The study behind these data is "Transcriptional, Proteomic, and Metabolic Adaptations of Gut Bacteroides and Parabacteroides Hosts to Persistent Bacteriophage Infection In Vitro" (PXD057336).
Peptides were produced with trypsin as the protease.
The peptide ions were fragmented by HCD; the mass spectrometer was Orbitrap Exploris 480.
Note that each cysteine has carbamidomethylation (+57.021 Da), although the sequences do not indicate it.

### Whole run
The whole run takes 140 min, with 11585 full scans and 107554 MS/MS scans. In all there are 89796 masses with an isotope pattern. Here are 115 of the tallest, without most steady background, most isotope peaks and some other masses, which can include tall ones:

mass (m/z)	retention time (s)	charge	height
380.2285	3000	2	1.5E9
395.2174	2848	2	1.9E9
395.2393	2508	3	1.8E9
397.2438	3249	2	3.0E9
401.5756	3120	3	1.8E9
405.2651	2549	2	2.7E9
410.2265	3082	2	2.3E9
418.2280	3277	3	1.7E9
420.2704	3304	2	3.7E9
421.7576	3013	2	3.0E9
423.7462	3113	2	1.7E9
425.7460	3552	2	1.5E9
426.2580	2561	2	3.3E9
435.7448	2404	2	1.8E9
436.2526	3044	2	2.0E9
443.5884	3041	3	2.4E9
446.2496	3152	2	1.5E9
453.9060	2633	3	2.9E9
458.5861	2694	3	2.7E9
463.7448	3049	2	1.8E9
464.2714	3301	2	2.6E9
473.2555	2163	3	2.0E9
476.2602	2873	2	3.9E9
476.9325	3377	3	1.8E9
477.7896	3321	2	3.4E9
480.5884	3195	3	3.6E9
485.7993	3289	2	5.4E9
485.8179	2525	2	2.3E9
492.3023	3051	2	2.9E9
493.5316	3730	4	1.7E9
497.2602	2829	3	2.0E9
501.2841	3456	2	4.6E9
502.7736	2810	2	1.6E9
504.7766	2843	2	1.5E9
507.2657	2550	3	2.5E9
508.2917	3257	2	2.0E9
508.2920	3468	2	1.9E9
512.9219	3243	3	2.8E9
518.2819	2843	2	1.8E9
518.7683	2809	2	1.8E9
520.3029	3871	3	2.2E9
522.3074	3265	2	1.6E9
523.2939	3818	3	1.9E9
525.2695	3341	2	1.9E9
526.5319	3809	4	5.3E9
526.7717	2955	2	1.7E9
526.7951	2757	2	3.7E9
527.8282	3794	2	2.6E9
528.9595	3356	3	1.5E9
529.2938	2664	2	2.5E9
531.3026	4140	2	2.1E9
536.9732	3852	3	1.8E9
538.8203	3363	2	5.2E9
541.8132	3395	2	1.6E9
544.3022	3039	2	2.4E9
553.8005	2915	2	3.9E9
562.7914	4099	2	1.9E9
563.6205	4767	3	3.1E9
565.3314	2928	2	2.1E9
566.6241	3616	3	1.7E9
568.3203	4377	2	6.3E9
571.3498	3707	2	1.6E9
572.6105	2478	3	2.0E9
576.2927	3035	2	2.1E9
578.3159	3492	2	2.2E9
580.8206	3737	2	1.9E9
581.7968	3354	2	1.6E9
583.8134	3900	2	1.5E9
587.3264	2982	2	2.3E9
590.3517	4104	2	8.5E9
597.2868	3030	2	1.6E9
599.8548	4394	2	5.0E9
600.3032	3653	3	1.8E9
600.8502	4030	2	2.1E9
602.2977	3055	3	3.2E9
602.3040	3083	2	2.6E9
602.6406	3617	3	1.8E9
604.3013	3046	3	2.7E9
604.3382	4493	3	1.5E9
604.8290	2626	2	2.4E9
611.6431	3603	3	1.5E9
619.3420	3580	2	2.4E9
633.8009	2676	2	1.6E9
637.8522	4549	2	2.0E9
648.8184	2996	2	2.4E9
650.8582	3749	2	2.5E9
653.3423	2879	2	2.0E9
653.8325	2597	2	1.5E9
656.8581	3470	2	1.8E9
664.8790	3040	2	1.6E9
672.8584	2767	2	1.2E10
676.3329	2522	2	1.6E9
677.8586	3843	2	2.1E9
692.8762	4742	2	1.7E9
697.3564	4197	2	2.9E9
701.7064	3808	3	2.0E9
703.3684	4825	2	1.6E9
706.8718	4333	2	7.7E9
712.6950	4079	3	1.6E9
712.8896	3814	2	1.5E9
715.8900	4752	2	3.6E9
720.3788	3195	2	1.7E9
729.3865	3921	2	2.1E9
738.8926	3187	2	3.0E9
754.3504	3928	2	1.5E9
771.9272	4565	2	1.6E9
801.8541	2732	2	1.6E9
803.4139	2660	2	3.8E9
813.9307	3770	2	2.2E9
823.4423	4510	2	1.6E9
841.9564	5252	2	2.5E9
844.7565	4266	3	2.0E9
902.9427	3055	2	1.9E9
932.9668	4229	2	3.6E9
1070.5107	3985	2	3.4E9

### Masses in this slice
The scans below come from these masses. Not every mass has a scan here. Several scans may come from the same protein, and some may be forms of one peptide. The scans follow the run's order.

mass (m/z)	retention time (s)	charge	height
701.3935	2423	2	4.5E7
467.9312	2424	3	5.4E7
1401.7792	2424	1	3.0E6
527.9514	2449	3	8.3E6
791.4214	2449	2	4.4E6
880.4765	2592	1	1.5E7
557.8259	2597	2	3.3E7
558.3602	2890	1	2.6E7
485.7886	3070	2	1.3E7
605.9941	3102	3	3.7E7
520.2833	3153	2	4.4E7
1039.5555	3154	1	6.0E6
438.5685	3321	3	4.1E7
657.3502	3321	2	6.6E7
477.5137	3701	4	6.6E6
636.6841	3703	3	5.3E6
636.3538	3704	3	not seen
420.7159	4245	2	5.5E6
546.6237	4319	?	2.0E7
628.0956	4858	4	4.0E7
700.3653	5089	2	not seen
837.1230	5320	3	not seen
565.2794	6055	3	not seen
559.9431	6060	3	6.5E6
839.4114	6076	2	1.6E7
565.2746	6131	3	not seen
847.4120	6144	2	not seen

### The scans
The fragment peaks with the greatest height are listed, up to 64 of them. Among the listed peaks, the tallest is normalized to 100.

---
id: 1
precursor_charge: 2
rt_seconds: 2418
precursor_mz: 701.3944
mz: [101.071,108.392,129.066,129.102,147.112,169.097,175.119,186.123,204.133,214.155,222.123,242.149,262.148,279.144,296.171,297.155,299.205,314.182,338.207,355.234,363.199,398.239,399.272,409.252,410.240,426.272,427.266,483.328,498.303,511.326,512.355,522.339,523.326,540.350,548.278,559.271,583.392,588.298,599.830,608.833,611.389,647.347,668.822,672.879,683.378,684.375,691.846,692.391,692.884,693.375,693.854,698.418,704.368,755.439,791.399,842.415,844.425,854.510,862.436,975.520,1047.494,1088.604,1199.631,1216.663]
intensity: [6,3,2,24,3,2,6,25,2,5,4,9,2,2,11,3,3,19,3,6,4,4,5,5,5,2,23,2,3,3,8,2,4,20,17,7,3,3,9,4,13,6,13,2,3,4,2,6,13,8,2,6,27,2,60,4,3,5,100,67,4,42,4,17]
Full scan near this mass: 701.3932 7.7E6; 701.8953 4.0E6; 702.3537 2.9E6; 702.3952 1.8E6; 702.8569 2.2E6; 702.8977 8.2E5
Rank 1: GKQLLASGVGQTSR
Probability correct: 0.99
Assigned peaks:
175.12: y1
262.15: y2
363.20: y3
548.28: y5
647.35: y6
704.37: y7
791.40: y8
862.44: y9
975.52: y10
1088.60: y11
1216.66: y12
608.83: y12(2+)
672.88: y13(2+)
186.12: b2
314.18: b3
427.27: b4
540.35: b5
611.39: b6
698.42: b7
755.44: b8
854.51: b9
844.43: y9-H2O
1199.63: y12-NH3
599.83: y12-H2O(2+)
169.10: b2-NH3
296.17: b3-H2O
297.16: b3-NH3
409.25: b4-H2O
410.24: b4-NH3
522.34: b5-H2O
523.33: b5-NH3
399.27: a4
512.36: a5
583.39: a6
692.39: precursor-H2O(2+)
692.88: precursor-NH3(2+)
214.16: int(QL-CO)
242.15: int(QL)
355.23: int(QLL)
426.27: int(QLLA)
483.33: int(KQLL)
101.07: immonium Q

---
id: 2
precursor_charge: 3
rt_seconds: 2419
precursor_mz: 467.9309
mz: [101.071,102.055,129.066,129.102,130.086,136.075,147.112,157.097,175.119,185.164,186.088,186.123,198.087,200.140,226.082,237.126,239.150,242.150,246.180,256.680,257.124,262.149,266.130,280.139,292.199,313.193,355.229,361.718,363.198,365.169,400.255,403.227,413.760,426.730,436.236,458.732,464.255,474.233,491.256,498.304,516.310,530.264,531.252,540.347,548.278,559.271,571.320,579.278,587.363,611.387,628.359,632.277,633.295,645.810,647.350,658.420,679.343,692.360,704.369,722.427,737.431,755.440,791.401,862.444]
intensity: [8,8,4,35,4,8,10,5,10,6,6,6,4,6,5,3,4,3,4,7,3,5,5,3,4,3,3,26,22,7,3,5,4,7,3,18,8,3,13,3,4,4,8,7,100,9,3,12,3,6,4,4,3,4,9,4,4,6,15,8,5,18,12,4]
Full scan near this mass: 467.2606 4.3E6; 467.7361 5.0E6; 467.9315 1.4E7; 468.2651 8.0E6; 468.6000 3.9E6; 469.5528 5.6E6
The same neutral mass as scan 1, at another charge and at about the same time. Recurring here: that scan's y1, y2, y3, y5, y6, y7, y8 and y9.
Rank 1: GKQLLASGVGQTSR
Probability correct: 0.99
Assigned peaks:
175.12: y1
262.15: y2
363.20: y3
491.26: y4
548.28: y5
647.35: y6
704.37: y7
791.40: y8
862.44: y9
186.12: b2
540.35: b5
611.39: b6
755.44: b8
474.23: y4-NH3
237.13: y4-H2O(2+)
530.26: y5-H2O
531.25: y5-NH3
266.13: y5-NH3(2+)
737.43: b8-H2O
129.10: int(GV-CO)
157.10: int(GV)
186.09: int(GQ)
242.15: int(QL)
101.07: immonium Q

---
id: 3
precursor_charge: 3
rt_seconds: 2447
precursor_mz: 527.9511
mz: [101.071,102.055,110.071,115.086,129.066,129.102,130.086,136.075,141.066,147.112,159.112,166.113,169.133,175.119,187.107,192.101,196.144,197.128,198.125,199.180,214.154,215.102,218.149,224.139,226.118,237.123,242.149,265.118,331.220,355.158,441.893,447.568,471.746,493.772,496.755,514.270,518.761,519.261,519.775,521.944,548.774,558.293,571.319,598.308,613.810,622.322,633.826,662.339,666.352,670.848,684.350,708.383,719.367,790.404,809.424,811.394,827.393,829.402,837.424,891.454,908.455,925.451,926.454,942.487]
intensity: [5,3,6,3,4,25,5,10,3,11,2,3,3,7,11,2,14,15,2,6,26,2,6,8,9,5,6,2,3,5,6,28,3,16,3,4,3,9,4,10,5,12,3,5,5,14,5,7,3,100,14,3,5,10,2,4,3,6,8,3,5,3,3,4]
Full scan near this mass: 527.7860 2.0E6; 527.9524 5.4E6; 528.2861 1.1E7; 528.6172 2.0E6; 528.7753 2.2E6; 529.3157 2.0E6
Rank 1: QLPQEPVQTTERR
Probability correct: 0.99
Assigned peaks:
175.12: y1
331.22: y2
166.11: y2(2+)
493.77: y8(2+)
558.29: y9(2+)
622.32: y10(2+)
670.85: y11(2+)
447.57: y11(3+)
242.15: b2
613.81: y10-NH3(2+)
662.34: y11-NH3(2+)
224.14: b2-H2O
101.07: a1
214.15: a2
521.94: precursor-H2O(3+)
169.13: int(PV-CO)
197.13: int(PV)
198.13: int(PQ-CO)
226.12: int(PQ)
355.16: int(PQE)
102.06: immonium E

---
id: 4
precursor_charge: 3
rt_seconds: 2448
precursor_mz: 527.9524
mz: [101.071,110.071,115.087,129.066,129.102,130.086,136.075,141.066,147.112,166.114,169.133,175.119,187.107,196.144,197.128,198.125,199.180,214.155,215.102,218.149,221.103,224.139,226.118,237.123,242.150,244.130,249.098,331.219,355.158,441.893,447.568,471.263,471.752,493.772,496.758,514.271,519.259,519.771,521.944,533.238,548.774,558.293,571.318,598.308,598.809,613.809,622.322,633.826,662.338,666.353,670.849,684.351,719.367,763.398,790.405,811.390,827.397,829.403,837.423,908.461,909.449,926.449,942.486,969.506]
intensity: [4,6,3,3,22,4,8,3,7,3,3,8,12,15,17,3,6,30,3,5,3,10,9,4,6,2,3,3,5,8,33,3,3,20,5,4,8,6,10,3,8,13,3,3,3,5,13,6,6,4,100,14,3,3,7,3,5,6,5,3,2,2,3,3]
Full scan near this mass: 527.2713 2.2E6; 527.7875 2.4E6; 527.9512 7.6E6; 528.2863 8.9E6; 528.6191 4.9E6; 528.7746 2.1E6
Same precursor as scan 3 and at about the same time. Shared peaks include that scan's y1, y2, y2(2+), y8(2+), y9(2+), y10(2+), y11(2+) and y11(3+).
Rank 1: QLPQEPVQTTERR
Probability correct: 0.90
Assigned peaks:
175.12: y1
331.22: y2
166.11: y2(2+)
493.77: y8(2+)
558.29: y9(2+)
622.32: y10(2+)
670.85: y11(2+)
447.57: y11(3+)
242.15: b2
969.51: y8-NH3
613.81: y10-NH3(2+)
662.34: y11-NH3(2+)
224.14: b2-H2O
101.07: a1
214.16: a2
521.94: precursor-H2O(3+)
169.13: int(PV-CO)
197.13: int(PV)
198.13: int(PQ-CO)
226.12: int(PQ)
355.16: int(PQE)

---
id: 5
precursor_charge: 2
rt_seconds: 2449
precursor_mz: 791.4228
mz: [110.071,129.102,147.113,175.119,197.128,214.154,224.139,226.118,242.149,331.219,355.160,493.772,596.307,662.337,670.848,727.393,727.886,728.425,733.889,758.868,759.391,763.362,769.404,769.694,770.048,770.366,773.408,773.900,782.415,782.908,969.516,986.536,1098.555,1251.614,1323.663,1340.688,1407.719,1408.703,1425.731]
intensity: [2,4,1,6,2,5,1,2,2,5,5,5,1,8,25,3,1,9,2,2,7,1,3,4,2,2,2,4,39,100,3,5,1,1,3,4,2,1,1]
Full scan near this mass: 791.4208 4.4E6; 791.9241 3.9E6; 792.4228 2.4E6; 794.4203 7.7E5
Same neutral mass as scan 3, at another charge and at about the same time. Recurring here: scan 3's b2, y1, y2, y8(2+) and y11(2+).
Rank 1: QLPQEPVQTTERR
Probability correct: 0.90
Assigned peaks:
175.12: y1
331.22: y2
986.54: y8
493.77: y8(2+)
1340.69: y11
670.85: y11(2+)
727.39: y12(2+)
242.15: b2
596.31: b5
1251.61: b11
1407.72: b12
969.52: y8-NH3
1098.56: y9-NH3
1323.66: y11-NH3
662.34: y11-NH3(2+)
224.14: b2-H2O
214.15: a2
782.42: precursor-H2O(2+)
782.91: precursor-NH3(2+)
197.13: int(PV)
226.12: int(PQ)
355.16: int(PQE)

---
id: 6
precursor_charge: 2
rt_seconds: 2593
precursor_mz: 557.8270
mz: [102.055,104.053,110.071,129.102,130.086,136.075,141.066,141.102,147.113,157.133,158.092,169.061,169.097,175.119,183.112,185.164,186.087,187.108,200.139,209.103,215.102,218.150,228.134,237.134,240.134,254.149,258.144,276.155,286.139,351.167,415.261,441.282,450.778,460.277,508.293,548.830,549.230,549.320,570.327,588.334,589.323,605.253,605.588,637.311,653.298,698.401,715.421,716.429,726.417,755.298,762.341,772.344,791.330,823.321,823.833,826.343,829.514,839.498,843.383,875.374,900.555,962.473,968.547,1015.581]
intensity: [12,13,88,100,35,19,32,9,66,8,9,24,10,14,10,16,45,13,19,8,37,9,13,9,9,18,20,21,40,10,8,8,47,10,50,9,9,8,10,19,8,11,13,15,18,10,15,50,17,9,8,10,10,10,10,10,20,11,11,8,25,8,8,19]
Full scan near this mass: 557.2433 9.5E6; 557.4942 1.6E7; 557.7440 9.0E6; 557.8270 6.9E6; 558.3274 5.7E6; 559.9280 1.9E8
Rank 1: VDALKQAIEK
Probability correct: 0.99
Assigned peaks:
147.11: y1
276.16: y2
460.28: y4
588.33: y5
716.43: y6
829.51: y7
415.26: y7(2+)
900.56: y8
450.78: y8(2+)
1015.58: y9
508.29: y9(2+)
215.10: b2
286.14: b3
726.42: b7
839.50: b8
968.55: b9
129.10: y1-H2O
130.09: y1-NH3
570.33: y5-H2O
187.11: a2
258.14: a3
441.28: int(ALKQ)
102.06: immonium E

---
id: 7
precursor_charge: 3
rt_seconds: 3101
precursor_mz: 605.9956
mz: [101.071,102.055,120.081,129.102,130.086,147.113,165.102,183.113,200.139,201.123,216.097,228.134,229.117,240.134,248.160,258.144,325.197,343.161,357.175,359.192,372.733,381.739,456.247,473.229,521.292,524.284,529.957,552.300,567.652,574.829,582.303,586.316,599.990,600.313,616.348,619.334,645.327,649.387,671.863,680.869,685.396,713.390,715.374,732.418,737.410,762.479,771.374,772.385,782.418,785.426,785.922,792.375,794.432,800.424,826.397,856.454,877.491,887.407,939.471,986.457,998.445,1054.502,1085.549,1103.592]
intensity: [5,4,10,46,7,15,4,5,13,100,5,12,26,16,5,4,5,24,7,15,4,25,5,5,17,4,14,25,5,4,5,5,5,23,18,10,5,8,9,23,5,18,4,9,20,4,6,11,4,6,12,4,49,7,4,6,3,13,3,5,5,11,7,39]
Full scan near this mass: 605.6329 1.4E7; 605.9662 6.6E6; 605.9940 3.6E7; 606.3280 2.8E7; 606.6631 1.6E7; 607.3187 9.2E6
Rank 1: DLNIEKPEDLKTATTK
Probability correct: 0.99
Assigned peaks:
147.11: y1
248.16: y2
521.29: y5
649.39: y6
325.20: y6(2+)
381.74: y7(2+)
877.49: y8
1103.59: y10
552.30: y10(2+)
616.35: y11(2+)
680.87: y12(2+)
737.41: y13(2+)
794.43: y14(2+)
529.96: y14(3+)
567.65: y15(3+)
229.12: b2
343.16: b3
456.25: b4
939.47: b8
1054.50: b9
129.10: y1-H2O
130.09: y1-NH3
372.73: y7-H2O(2+)
671.86: y12-H2O(2+)
785.43: y14-H2O(2+)
785.92: y14-NH3(2+)
201.12: a2
599.99: precursor-H2O(3+)
600.31: precursor-NH3(3+)
200.14: int(LN-CO)
228.13: int(LN)
240.13: int(EK-H2O)
258.14: int(EK)
357.18: int(NIE)
102.06: immonium E

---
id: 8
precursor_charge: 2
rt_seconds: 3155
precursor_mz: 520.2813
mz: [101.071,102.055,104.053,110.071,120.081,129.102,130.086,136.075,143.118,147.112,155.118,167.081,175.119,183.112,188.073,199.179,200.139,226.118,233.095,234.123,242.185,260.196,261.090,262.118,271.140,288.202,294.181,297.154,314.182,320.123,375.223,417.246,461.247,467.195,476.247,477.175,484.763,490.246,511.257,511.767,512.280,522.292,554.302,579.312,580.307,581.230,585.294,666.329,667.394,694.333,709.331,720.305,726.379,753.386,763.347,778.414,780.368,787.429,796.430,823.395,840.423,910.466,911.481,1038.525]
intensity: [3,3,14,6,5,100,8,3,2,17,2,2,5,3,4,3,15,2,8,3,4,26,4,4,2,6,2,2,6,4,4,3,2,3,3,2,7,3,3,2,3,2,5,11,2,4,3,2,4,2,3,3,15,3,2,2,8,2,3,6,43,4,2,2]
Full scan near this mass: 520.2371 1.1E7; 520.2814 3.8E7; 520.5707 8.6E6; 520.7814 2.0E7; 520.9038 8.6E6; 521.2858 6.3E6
Rank 1: AKNFGFDLK
Probability correct: 0.99
Assigned peaks:
147.11: y1
260.20: y2
375.22: y3
522.29: y4
579.31: y5
726.38: y6
840.42: y7
484.76: y8(2+)
200.14: b2
314.18: b3
461.25: b4
780.37: b7
129.10: y1-H2O
130.09: y1-NH3
242.19: y2-H2O
823.40: y7-NH3
476.25: y8-NH3(2+)
183.11: b2-NH3
297.15: b3-NH3
511.77: precursor-NH3(2+)
234.12: int(NF-CO)
262.12: int(NF)
320.12: int(GFD)
467.20: int(FGFD)
120.08: immonium F
Looks chimeric with: MEEMQNELHELR/3 at m/z 520.24, with y1 175.12, b2 261.09, y2 288.20, y3 417.25, y4 554.30, y6 796.43, y7 910.47, y8 1038.53

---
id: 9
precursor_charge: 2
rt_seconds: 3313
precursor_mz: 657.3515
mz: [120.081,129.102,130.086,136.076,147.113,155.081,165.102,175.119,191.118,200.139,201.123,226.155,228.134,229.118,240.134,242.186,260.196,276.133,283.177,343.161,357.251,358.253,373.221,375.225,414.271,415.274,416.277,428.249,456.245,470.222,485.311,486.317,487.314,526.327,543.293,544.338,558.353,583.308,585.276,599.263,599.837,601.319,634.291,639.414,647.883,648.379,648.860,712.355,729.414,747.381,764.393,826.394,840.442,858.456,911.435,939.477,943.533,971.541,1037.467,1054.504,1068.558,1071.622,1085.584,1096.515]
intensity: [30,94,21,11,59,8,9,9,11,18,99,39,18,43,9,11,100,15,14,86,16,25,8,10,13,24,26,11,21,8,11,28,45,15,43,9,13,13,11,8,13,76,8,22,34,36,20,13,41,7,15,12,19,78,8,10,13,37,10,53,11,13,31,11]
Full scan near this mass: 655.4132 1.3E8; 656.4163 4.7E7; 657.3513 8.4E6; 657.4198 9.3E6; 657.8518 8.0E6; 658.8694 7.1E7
Relative to scan 7, the neutral mass is about 502.28 Da lighter. The peaks in common include that scan's b2, b3, b4, b8, b9 and y1. Moved by the same mass, divided by the ion's charge: that scan's y10 to 601.32 (y5 here), y14(2+) to 543.29 (y9(2+) here).
Rank 1: DLNIEKPEDLK
Probability correct: 0.99
Assigned peaks:
147.11: y1
260.20: y2
375.23: y3
601.32: y5
729.41: y6
858.46: y7
971.54: y8
1085.58: y9
543.29: y9(2+)
599.84: y10(2+)
229.12: b2
343.16: b3
456.25: b4
939.48: b8
1054.50: b9
129.10: y1-H2O
130.09: y1-NH3
242.19: y2-H2O
583.31: y5-H2O
840.44: y7-H2O
1068.56: y9-NH3
201.12: a2
428.25: a4
200.14: int(LN-CO)
226.16: int(KP)
228.13: int(LN)
470.22: int(KPED)

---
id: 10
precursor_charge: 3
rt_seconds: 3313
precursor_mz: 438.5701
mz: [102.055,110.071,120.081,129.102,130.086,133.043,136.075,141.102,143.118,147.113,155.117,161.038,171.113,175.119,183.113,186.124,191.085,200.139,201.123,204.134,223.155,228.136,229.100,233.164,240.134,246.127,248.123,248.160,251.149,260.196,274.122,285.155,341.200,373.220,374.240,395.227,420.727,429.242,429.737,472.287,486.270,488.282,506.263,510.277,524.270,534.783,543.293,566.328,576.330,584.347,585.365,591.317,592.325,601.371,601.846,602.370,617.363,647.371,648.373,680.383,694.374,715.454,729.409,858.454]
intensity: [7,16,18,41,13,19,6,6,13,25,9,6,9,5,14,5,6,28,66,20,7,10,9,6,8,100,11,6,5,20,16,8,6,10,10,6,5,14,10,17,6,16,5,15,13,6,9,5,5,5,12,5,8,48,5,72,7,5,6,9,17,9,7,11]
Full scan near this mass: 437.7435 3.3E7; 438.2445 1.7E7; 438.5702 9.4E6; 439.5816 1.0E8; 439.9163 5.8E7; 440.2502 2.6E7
Same neutral mass as scan 9, in a different charge state and at about the same time. The peaks in common include scan 9's y1, y2, y6, y7 and y9(2+).
Rank 1: DLNIEKPEDLK
Probability correct: 0.99
Assigned peaks:
147.11: y1
260.20: y2
729.41: y6
858.45: y7
486.27: y8(2+)
543.29: y9(2+)
129.10: y1-H2O
130.09: y1-NH3
420.73: y7-H2O(2+)
534.78: y9-NH3(2+)
591.32: y10-NH3(2+)
201.12: a2
102.06: immonium E

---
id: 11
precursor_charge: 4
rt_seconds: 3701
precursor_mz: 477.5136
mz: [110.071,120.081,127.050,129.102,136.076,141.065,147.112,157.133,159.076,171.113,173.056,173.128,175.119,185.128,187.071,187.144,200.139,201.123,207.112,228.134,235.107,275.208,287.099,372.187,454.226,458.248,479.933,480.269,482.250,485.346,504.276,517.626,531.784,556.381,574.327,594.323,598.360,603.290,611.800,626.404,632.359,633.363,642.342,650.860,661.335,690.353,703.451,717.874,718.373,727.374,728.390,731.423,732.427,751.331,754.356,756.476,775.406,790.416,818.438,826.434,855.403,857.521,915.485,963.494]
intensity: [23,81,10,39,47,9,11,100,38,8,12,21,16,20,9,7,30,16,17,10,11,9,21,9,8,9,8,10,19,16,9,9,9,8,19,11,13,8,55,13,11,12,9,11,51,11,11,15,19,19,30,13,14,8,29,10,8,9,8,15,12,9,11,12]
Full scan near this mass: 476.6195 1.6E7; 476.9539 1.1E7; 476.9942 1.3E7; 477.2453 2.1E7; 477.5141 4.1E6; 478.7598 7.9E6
Rank 1: DAGLLHISGKPSAGVSLER
Probability correct: 0.99
Assigned peaks:
175.12: y1
504.28: y4
818.44: y8
915.49: y9
458.25: y9(2+)
594.32: y12(2+)
650.86: y13(2+)
479.93: y14(3+)
517.63: y15(3+)
574.33: y17(3+)
187.07: b2
159.08: a2
110.07: immonium H
480.27: y14(3+) iso1

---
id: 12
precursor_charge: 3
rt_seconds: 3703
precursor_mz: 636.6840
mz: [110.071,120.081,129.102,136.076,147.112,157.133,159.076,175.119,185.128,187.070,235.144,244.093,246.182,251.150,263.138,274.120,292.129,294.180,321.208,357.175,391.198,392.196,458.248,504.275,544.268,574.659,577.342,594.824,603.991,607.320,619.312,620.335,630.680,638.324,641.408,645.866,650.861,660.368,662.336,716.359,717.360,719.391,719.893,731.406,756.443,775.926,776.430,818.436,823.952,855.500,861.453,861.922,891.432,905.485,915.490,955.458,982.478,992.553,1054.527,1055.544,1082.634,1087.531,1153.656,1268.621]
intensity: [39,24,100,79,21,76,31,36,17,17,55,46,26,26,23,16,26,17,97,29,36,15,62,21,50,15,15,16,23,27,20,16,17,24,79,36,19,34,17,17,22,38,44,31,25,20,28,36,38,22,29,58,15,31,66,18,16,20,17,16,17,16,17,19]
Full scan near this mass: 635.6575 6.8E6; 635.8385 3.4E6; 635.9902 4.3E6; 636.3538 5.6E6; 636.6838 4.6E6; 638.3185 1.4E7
Rank 1: DAGLLHISGKPSAGVSLER as its M+1 isotope
Probability correct: 0.99
Assigned peaks:
175.12: y1
504.28: y4
660.37: y6
731.41: y7
818.44: y8
915.49: y9
458.25: y9(2+)
650.86: y13(2+)
719.39: y14(2+)
775.93: y15(2+)
187.07: b2
244.09: b3
357.18: b4
607.32: b6
992.55: b10
159.08: a2
630.68: precursor-NH3(3+)
110.07: immonium H
719.89: y14(2+) iso1
776.43: y15(2+) iso1

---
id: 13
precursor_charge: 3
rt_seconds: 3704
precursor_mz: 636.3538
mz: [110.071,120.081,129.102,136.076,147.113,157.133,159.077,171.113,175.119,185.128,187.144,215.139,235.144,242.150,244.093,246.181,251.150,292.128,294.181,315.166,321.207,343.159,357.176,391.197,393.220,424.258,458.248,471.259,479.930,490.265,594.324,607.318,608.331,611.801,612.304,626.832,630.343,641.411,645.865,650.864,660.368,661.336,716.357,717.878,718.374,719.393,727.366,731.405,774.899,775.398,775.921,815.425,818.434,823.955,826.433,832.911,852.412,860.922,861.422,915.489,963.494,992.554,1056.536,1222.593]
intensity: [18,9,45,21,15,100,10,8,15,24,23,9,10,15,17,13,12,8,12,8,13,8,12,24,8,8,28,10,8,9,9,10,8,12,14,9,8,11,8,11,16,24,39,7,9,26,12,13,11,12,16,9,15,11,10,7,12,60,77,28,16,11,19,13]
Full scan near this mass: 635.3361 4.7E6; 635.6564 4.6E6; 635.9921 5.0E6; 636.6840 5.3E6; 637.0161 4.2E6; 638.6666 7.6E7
Same neutral mass as scan 11, at another charge and at about the same time. The peaks in common include that scan's y1, y8, y9, y9(2+), y12(2+) and y13(2+).
Rank 1: DAGLLHISGKPSAGVSLER
Probability correct: 0.90
Assigned peaks:
175.12: y1
660.37: y6
731.41: y7
818.43: y8
915.49: y9
458.25: y9(2+)
594.32: y12(2+)
650.86: y13(2+)
719.39: y14(2+)
244.09: b3
357.18: b4
607.32: b6
992.55: b10
823.96: y16-NH3(2+)
159.08: a2
630.34: precursor-H2O(3+)
315.17: int(SAGV)
110.07: immonium H
Looks chimeric with: AIGNNLVCVHVNHGLMR/3 at m/z 635.32, with b2 185.13, b3 242.15, y6 727.37, y7 826.43, y8 963.49, y10 1222.59

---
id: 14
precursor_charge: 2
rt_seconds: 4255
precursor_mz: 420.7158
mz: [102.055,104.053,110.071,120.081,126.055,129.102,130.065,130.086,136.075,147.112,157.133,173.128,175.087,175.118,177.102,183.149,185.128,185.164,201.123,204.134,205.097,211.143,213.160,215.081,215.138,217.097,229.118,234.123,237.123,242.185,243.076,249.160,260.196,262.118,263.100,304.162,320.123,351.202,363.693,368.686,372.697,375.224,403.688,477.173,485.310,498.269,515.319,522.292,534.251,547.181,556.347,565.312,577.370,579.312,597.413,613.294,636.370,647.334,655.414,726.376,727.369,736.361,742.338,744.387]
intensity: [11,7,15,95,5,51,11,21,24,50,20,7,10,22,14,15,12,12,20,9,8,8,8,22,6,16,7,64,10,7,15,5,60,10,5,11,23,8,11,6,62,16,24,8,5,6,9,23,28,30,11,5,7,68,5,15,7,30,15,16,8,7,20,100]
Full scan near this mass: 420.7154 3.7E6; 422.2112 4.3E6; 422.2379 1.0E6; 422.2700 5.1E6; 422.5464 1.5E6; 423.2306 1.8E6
Against scan 8, this peptide measures about 199.13 Da lighter. Shared peaks include that scan's y1, y2, y3, y4, y5 and y6. Moved by the same mass: that scan's b4 to 262.12 (b2 here).
Rank 1: NFGFDLK
Probability correct: 0.99
Assigned peaks:
147.11: y1
260.20: y2
375.22: y3
522.29: y4
579.31: y5
726.38: y6
363.69: y6(2+)
262.12: b2
129.10: y1-H2O
130.09: y1-NH3
242.19: y2-H2O
234.12: a2
320.12: int(GFD)
120.08: immonium F

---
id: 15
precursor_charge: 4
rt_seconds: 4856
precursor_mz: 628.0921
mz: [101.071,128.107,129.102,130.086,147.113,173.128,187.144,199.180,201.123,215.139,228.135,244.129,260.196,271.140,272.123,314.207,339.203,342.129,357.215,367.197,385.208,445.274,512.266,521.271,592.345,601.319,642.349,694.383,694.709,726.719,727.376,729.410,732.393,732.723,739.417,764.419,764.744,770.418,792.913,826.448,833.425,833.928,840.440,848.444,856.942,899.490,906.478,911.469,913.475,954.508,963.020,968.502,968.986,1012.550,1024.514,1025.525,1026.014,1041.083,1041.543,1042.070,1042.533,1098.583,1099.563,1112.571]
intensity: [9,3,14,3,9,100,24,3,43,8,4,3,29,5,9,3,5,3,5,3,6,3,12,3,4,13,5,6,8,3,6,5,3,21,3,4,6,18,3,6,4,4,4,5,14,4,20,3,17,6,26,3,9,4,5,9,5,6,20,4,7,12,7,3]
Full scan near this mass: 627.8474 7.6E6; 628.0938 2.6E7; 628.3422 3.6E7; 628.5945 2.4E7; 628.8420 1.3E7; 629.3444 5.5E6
Relative to scan 10, the neutral mass is about 1195.65 Da heavier. Recurring here: scan 10's y1, y2 and y6.
Rank 1: SLLN(deam)GVLVQDRDLNIEKPEDLK
Probability correct: 0.90
Assigned peaks:
147.11: y1
260.20: y2
601.32: y5
729.41: y6
792.91: y13(2+)
856.94: y14(2+)
906.48: y15(2+)
963.02: y16(2+)
642.35: y16(3+)
1012.55: y17(2+)
694.38: y18(3+)
1098.58: y19(2+)
732.72: y19(3+)
770.42: y20(3+)
201.12: b2
314.21: b3
826.45: b15(2+)
129.10: y1-H2O
130.09: y1-NH3
357.22: y3-H2O
840.44: y7-H2O
954.51: y8-NH3
173.13: a2
228.14: int(VQ)
272.12: int(N(deam)GV)
342.13: int(PED)
385.21: int(LN(deam)GV)
101.07: immonium Q

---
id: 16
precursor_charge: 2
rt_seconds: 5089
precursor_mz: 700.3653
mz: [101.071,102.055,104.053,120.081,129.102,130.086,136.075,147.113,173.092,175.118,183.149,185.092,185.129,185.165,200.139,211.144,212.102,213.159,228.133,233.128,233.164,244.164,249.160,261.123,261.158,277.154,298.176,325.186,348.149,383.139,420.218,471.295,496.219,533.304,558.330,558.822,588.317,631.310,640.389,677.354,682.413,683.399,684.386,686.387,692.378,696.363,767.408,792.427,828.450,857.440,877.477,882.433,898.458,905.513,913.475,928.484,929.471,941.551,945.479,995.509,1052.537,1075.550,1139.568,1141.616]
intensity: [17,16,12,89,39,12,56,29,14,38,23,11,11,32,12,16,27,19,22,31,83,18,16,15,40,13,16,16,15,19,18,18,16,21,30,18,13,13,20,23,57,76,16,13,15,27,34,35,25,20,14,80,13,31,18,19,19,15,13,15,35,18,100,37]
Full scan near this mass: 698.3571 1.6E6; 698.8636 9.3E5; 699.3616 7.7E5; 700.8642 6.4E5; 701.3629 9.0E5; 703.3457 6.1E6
Rank 1: LFSGIDAYISGTR
Probability correct: 0.99
Assigned peaks:
175.12: y1
420.22: y4
533.30: y5
696.36: y6
767.41: y7
882.43: y8
995.51: y9
1052.54: y10
1139.57: y11
261.16: b2
233.16: a2
120.08: immonium F
136.08: immonium Y

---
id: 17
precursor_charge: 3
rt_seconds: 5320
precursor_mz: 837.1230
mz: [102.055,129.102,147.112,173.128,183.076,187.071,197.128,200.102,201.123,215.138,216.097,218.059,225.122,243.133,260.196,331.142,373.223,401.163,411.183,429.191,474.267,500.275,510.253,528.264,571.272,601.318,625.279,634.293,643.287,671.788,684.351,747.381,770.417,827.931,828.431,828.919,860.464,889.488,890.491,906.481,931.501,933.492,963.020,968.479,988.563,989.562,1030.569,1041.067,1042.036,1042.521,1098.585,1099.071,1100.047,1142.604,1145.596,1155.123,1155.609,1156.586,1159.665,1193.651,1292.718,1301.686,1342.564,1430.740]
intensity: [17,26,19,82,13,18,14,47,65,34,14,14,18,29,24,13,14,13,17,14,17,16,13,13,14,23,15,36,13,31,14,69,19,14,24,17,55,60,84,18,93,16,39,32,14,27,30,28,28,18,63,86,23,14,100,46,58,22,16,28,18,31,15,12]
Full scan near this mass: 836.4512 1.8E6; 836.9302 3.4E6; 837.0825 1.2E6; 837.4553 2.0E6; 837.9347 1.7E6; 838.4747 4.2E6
Same neutral mass as scan 15, at another charge, but 8 min later. Recurring here: scan 15's b2, y1, y2, y5, y15(2+), y16(2+), y19(2+) and y20(3+).
Rank 1: SLLN(deam)GVLVQDRDLNIEKPEDLK
Probability correct: 0.90
Assigned peaks:
147.11: y1
260.20: y2
601.32: y5
906.48: y15(2+)
963.02: y16(2+)
1041.07: y18(2+)
1098.59: y19(2+)
1155.12: y20(2+)
770.42: y20(3+)
201.12: b2
129.10: y1-H2O
173.13: a2
102.06: immonium E

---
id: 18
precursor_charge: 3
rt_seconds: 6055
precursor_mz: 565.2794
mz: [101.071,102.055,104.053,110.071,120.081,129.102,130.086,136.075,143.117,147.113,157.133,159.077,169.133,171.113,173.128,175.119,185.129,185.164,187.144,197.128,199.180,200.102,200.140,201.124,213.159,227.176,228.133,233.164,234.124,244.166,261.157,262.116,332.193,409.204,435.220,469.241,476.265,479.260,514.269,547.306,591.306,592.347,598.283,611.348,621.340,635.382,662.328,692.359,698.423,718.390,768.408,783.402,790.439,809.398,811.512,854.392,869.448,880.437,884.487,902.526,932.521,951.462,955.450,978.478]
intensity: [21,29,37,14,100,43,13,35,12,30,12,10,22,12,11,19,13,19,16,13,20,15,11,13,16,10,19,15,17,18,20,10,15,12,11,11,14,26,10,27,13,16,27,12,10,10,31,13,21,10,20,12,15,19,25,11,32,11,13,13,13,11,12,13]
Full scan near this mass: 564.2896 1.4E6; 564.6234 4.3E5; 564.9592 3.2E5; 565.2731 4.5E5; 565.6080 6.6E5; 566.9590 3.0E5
Rank 1: APTAQEIEDM(ox)LFANK
Probability correct: 0.90
Assigned peaks:
147.11: y1
261.16: y2
332.19: y3
479.26: y4
592.35: y5
469.24: b5
598.28: b6
955.45: b9
129.10: y1-H2O
130.09: y1-NH3
101.07: immonium Q
102.06: immonium E
104.05: immonium M
120.08: immonium F
Looks chimeric with: ILANQAMAAFDAAVMR/3 at m/z 564.95, with y1 175.12, b2 227.18, y4 476.27, y5 547.31, b6 611.35, y6 662.33, y7 809.40, y8 880.44

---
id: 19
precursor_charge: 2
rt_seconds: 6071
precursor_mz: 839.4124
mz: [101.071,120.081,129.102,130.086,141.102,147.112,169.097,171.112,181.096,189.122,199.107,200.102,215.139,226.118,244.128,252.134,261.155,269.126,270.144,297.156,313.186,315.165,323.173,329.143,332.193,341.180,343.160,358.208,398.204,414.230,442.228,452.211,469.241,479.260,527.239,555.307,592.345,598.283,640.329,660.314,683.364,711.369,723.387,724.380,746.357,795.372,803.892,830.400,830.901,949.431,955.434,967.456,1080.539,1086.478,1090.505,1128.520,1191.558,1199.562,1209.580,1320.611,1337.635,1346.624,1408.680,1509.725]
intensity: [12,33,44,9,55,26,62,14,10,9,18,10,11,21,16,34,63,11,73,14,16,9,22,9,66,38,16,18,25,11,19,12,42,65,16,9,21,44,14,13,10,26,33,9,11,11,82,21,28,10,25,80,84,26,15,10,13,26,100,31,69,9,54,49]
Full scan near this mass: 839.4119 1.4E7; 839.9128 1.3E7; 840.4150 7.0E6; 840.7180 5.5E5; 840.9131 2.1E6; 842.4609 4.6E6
Relative to scan 18, this peptide measures about 16.01 Da lighter. Recurring here: scan 18's b5, b6, b9, y1, y2, y3, y4 and y5.
Rank 1: APTAQEIEDMLFANK
Probability correct: 0.99
Assigned peaks:
147.11: y1
261.16: y2
332.19: y3
479.26: y4
592.35: y5
723.39: y6
967.46: y8
1080.54: y9
1209.58: y10
1337.64: y11
1408.68: y12
1509.73: y13
803.89: y14(2+)
169.10: b2
270.14: b3
341.18: b4
469.24: b5
598.28: b6
711.37: b7
955.43: b9
1086.48: b10
1199.56: b11
1346.62: b12
129.10: y1-H2O
130.09: y1-NH3
244.13: y2-NH3
315.17: y3-NH3
1320.61: y11-NH3
660.31: y11-H2O(2+)
746.36: y13-H2O(2+)
795.37: y14-NH3(2+)
252.13: b3-H2O
323.17: b4-H2O
452.21: b5-NH3
141.10: a2
313.19: a4
830.40: precursor-H2O(2+)
830.90: precursor-NH3(2+)
171.11: int(PT-CO)
181.10: int(PT-H2O)
199.11: int(PT)
200.10: int(AQ)
329.14: int(AQE)
398.20: int(PTAQ)
442.23: int(AQEI)
640.33: int(PTAQEI)
101.07: immonium Q
120.08: immonium F

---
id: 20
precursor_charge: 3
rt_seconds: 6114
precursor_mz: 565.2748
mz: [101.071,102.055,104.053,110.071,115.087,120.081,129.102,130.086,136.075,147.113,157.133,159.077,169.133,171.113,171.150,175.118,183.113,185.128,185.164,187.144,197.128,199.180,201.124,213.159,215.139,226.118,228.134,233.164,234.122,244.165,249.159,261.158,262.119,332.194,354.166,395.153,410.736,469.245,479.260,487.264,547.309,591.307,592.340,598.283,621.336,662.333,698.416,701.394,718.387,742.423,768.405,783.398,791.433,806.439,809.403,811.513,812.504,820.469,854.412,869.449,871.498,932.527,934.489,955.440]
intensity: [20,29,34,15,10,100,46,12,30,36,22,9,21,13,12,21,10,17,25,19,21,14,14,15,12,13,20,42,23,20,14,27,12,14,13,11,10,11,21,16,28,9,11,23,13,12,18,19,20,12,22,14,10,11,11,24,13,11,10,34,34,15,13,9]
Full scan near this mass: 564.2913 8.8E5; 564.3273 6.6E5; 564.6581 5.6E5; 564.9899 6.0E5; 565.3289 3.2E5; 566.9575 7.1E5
The same precursor as scan 18. The peaks in common include that scan's b5, b6, b9, y1, y2, y3, y4 and y5.
Rank 1: APTAQEIEDM(ox)LFANK
Probability correct: 0.99
Assigned peaks:
147.11: y1
261.16: y2
332.19: y3
479.26: y4
592.34: y5
854.41: y7
469.25: b5
598.28: b6
955.44: b9
129.10: y1-H2O
130.09: y1-NH3
101.07: immonium Q
102.06: immonium E
104.05: immonium M
120.08: immonium F

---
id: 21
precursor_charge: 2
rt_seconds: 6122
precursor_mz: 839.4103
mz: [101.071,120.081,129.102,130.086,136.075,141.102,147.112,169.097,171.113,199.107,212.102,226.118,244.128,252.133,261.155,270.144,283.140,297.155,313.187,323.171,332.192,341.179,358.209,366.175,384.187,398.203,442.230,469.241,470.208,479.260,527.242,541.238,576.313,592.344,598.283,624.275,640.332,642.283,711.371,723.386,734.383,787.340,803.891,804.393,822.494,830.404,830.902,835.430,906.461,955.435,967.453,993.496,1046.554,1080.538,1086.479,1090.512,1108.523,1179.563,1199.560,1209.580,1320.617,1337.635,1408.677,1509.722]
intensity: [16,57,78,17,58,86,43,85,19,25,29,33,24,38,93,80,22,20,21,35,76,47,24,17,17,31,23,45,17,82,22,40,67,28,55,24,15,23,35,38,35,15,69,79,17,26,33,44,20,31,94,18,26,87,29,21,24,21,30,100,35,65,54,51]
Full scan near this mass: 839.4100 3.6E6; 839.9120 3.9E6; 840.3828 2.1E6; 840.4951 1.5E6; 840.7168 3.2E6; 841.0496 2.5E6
The same precursor as scan 19. The peaks in common include that scan's y6, y8, y9, y10, y11, y12, y13 and y14(2+).
Rank 1: APTAQEIEDMLFANK
Probability correct: 0.99
Assigned peaks:
147.11: y1
261.16: y2
332.19: y3
479.26: y4
592.34: y5
723.39: y6
967.45: y8
1080.54: y9
1209.58: y10
1337.64: y11
1408.68: y12
1509.72: y13
803.89: y14(2+)
169.10: b2
270.14: b3
341.18: b4
469.24: b5
598.28: b6
711.37: b7
955.44: b9
1086.48: b10
1199.56: b11
129.10: y1-H2O
130.09: y1-NH3
244.13: y2-NH3
1320.62: y11-NH3
252.13: b3-H2O
323.17: b4-H2O
141.10: a2
313.19: a4
830.40: precursor-H2O(2+)
830.90: precursor-NH3(2+)
171.11: int(PT-CO)
199.11: int(PT)
398.20: int(PTAQ)
442.23: int(AQEI)
527.24: int(PTAQE)
640.33: int(PTAQEI)
101.07: immonium Q
120.08: immonium F
804.39: y14(2+) iso1

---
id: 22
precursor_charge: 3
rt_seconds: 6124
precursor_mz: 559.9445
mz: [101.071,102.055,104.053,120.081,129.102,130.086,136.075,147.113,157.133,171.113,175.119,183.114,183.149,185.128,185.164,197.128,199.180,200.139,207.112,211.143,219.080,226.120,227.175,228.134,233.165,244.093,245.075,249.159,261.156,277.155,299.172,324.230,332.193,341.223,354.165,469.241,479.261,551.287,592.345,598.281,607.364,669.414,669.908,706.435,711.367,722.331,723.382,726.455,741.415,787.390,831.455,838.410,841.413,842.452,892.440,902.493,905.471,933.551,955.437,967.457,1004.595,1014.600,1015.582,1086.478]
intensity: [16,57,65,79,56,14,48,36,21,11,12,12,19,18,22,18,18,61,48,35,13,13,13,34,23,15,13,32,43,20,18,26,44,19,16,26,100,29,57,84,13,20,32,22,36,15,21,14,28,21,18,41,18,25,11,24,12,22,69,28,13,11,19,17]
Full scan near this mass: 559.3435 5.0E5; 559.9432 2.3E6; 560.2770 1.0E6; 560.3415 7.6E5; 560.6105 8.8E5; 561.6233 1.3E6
The same neutral mass as scan 19, at another charge. Recurring here: scan 19's b10, y1, y2, y3, y4, y5, y6 and y8.
Rank 1: APTAQEIEDMLFANK
Probability correct: 0.99
Assigned peaks:
147.11: y1
261.16: y2
332.19: y3
479.26: y4
592.35: y5
723.38: y6
838.41: y7
967.46: y8
469.24: b5
598.28: b6
711.37: b7
955.44: b9
1086.48: b10
129.10: y1-H2O
130.09: y1-NH3
245.08: int(ED)
101.07: immonium Q
102.06: immonium E
104.05: immonium M
120.08: immonium F

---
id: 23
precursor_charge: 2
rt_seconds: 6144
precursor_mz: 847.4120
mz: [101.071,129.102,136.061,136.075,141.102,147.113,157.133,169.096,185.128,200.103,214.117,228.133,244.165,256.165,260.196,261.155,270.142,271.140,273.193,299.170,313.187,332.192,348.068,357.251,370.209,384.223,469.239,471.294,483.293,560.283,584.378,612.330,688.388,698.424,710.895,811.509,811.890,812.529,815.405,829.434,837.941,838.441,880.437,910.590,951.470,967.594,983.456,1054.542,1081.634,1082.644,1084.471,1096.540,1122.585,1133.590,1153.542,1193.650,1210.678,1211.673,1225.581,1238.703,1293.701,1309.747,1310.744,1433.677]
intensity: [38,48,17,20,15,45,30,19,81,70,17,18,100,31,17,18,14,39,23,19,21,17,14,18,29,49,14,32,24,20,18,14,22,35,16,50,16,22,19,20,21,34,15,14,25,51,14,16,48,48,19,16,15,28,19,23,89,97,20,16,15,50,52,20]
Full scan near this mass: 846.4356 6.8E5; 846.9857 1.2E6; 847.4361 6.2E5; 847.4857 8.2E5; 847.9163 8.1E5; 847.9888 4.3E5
The same neutral mass as scan 20, in a different charge state and at about the same time. The peaks in common include that scan's b5, y1, y2 and y3.
Rank 1: APTAQEIEDM(ox)LFANK
Probability correct: 0.90
Assigned peaks:
147.11: y1
261.16: y2
332.19: y3
983.46: y8
1096.54: y9
1225.58: y10
811.89: y14(2+)
169.10: b2
270.14: b3
469.24: b5
1433.68: b13
129.10: y1-H2O
1084.47: b10-H2O
141.10: a2
815.41: precursor-CH4SO(2+)
101.07: immonium Q
Looks chimeric with: IAAQVENGVLNINLPK/2 at m/z 846.98, with b2 185.13, y2 244.17, b3 256.17, y3 357.25, b4 384.22, y4 471.29, b5 483.29, y5 584.38, b6 612.33, y6 698.42, y7 811.51, y9 967.59, y10 1081.63, y11 1210.68, y12 1309.75

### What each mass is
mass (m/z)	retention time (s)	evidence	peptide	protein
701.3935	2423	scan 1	GKQLLASGVGQTSR	purH
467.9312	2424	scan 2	GKQLLASGVGQTSR	purH
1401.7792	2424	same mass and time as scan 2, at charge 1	GKQLLASGVGQTSR	purH
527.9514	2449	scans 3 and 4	QLPQEPVQTTERR	Insulinase family protein (A0AAQ0LMH3)
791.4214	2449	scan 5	QLPQEPVQTTERR	Insulinase family protein (A0AAQ0LMH3)
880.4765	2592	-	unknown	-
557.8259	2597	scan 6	VDALKQAIEK	purH
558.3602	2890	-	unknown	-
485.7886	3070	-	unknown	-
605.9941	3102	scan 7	DLNIEKPEDLKTATTK	purH
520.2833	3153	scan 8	AKNFGFDLK	purH
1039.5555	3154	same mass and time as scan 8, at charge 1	AKNFGFDLK	purH
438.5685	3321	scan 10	DLNIEKPEDLK	purH
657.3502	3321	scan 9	DLNIEKPEDLK	purH
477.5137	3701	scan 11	DAGLLHISGKPSAGVSLER	Insulinase family protein (A0AAQ0LMH3)
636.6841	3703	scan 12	DAGLLHISGKPSAGVSLER as its M+1 isotope	Insulinase family protein (A0AAQ0LMH3)
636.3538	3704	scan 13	DAGLLHISGKPSAGVSLER	Insulinase family protein (A0AAQ0LMH3)
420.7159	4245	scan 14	NFGFDLK	purH
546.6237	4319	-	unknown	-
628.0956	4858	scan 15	SLLN(deam)GVLVQDRDLNIEKPEDLK	purH
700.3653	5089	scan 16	LFSGIDAYISGTR	Insulinase family protein (A0AAQ0LMH3)
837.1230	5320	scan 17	SLLN(deam)GVLVQDRDLNIEKPEDLK	purH
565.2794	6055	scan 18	APTAQEIEDM(ox)LFANK	purH
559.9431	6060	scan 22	APTAQEIEDMLFANK	purH
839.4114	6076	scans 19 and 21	APTAQEIEDMLFANK	purH
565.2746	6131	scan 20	APTAQEIEDM(ox)LFANK	purH
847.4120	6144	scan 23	APTAQEIEDM(ox)LFANK	purH

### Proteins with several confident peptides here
- Scans 1, 2, 6, 7, 8, 9, 10, 14, 15, 17, 18, 19, 20, 21, 22 and 23: 8 peptides of Bifunctional purine biosynthesis protein PurH (purH, A0A139KVE4, Bacteroides intestinalis). These scans cover residues 359-400 and 415-447 of its 507 residues.
- Scans 3, 4, 5, 11, 12, 13 and 16: 3 peptides of Insulinase family protein (DWX27_10750, A0AAQ0LMH3, Bacteroides intestinalis). These scans cover residues 218-230 and 284-315 of its 411 residues.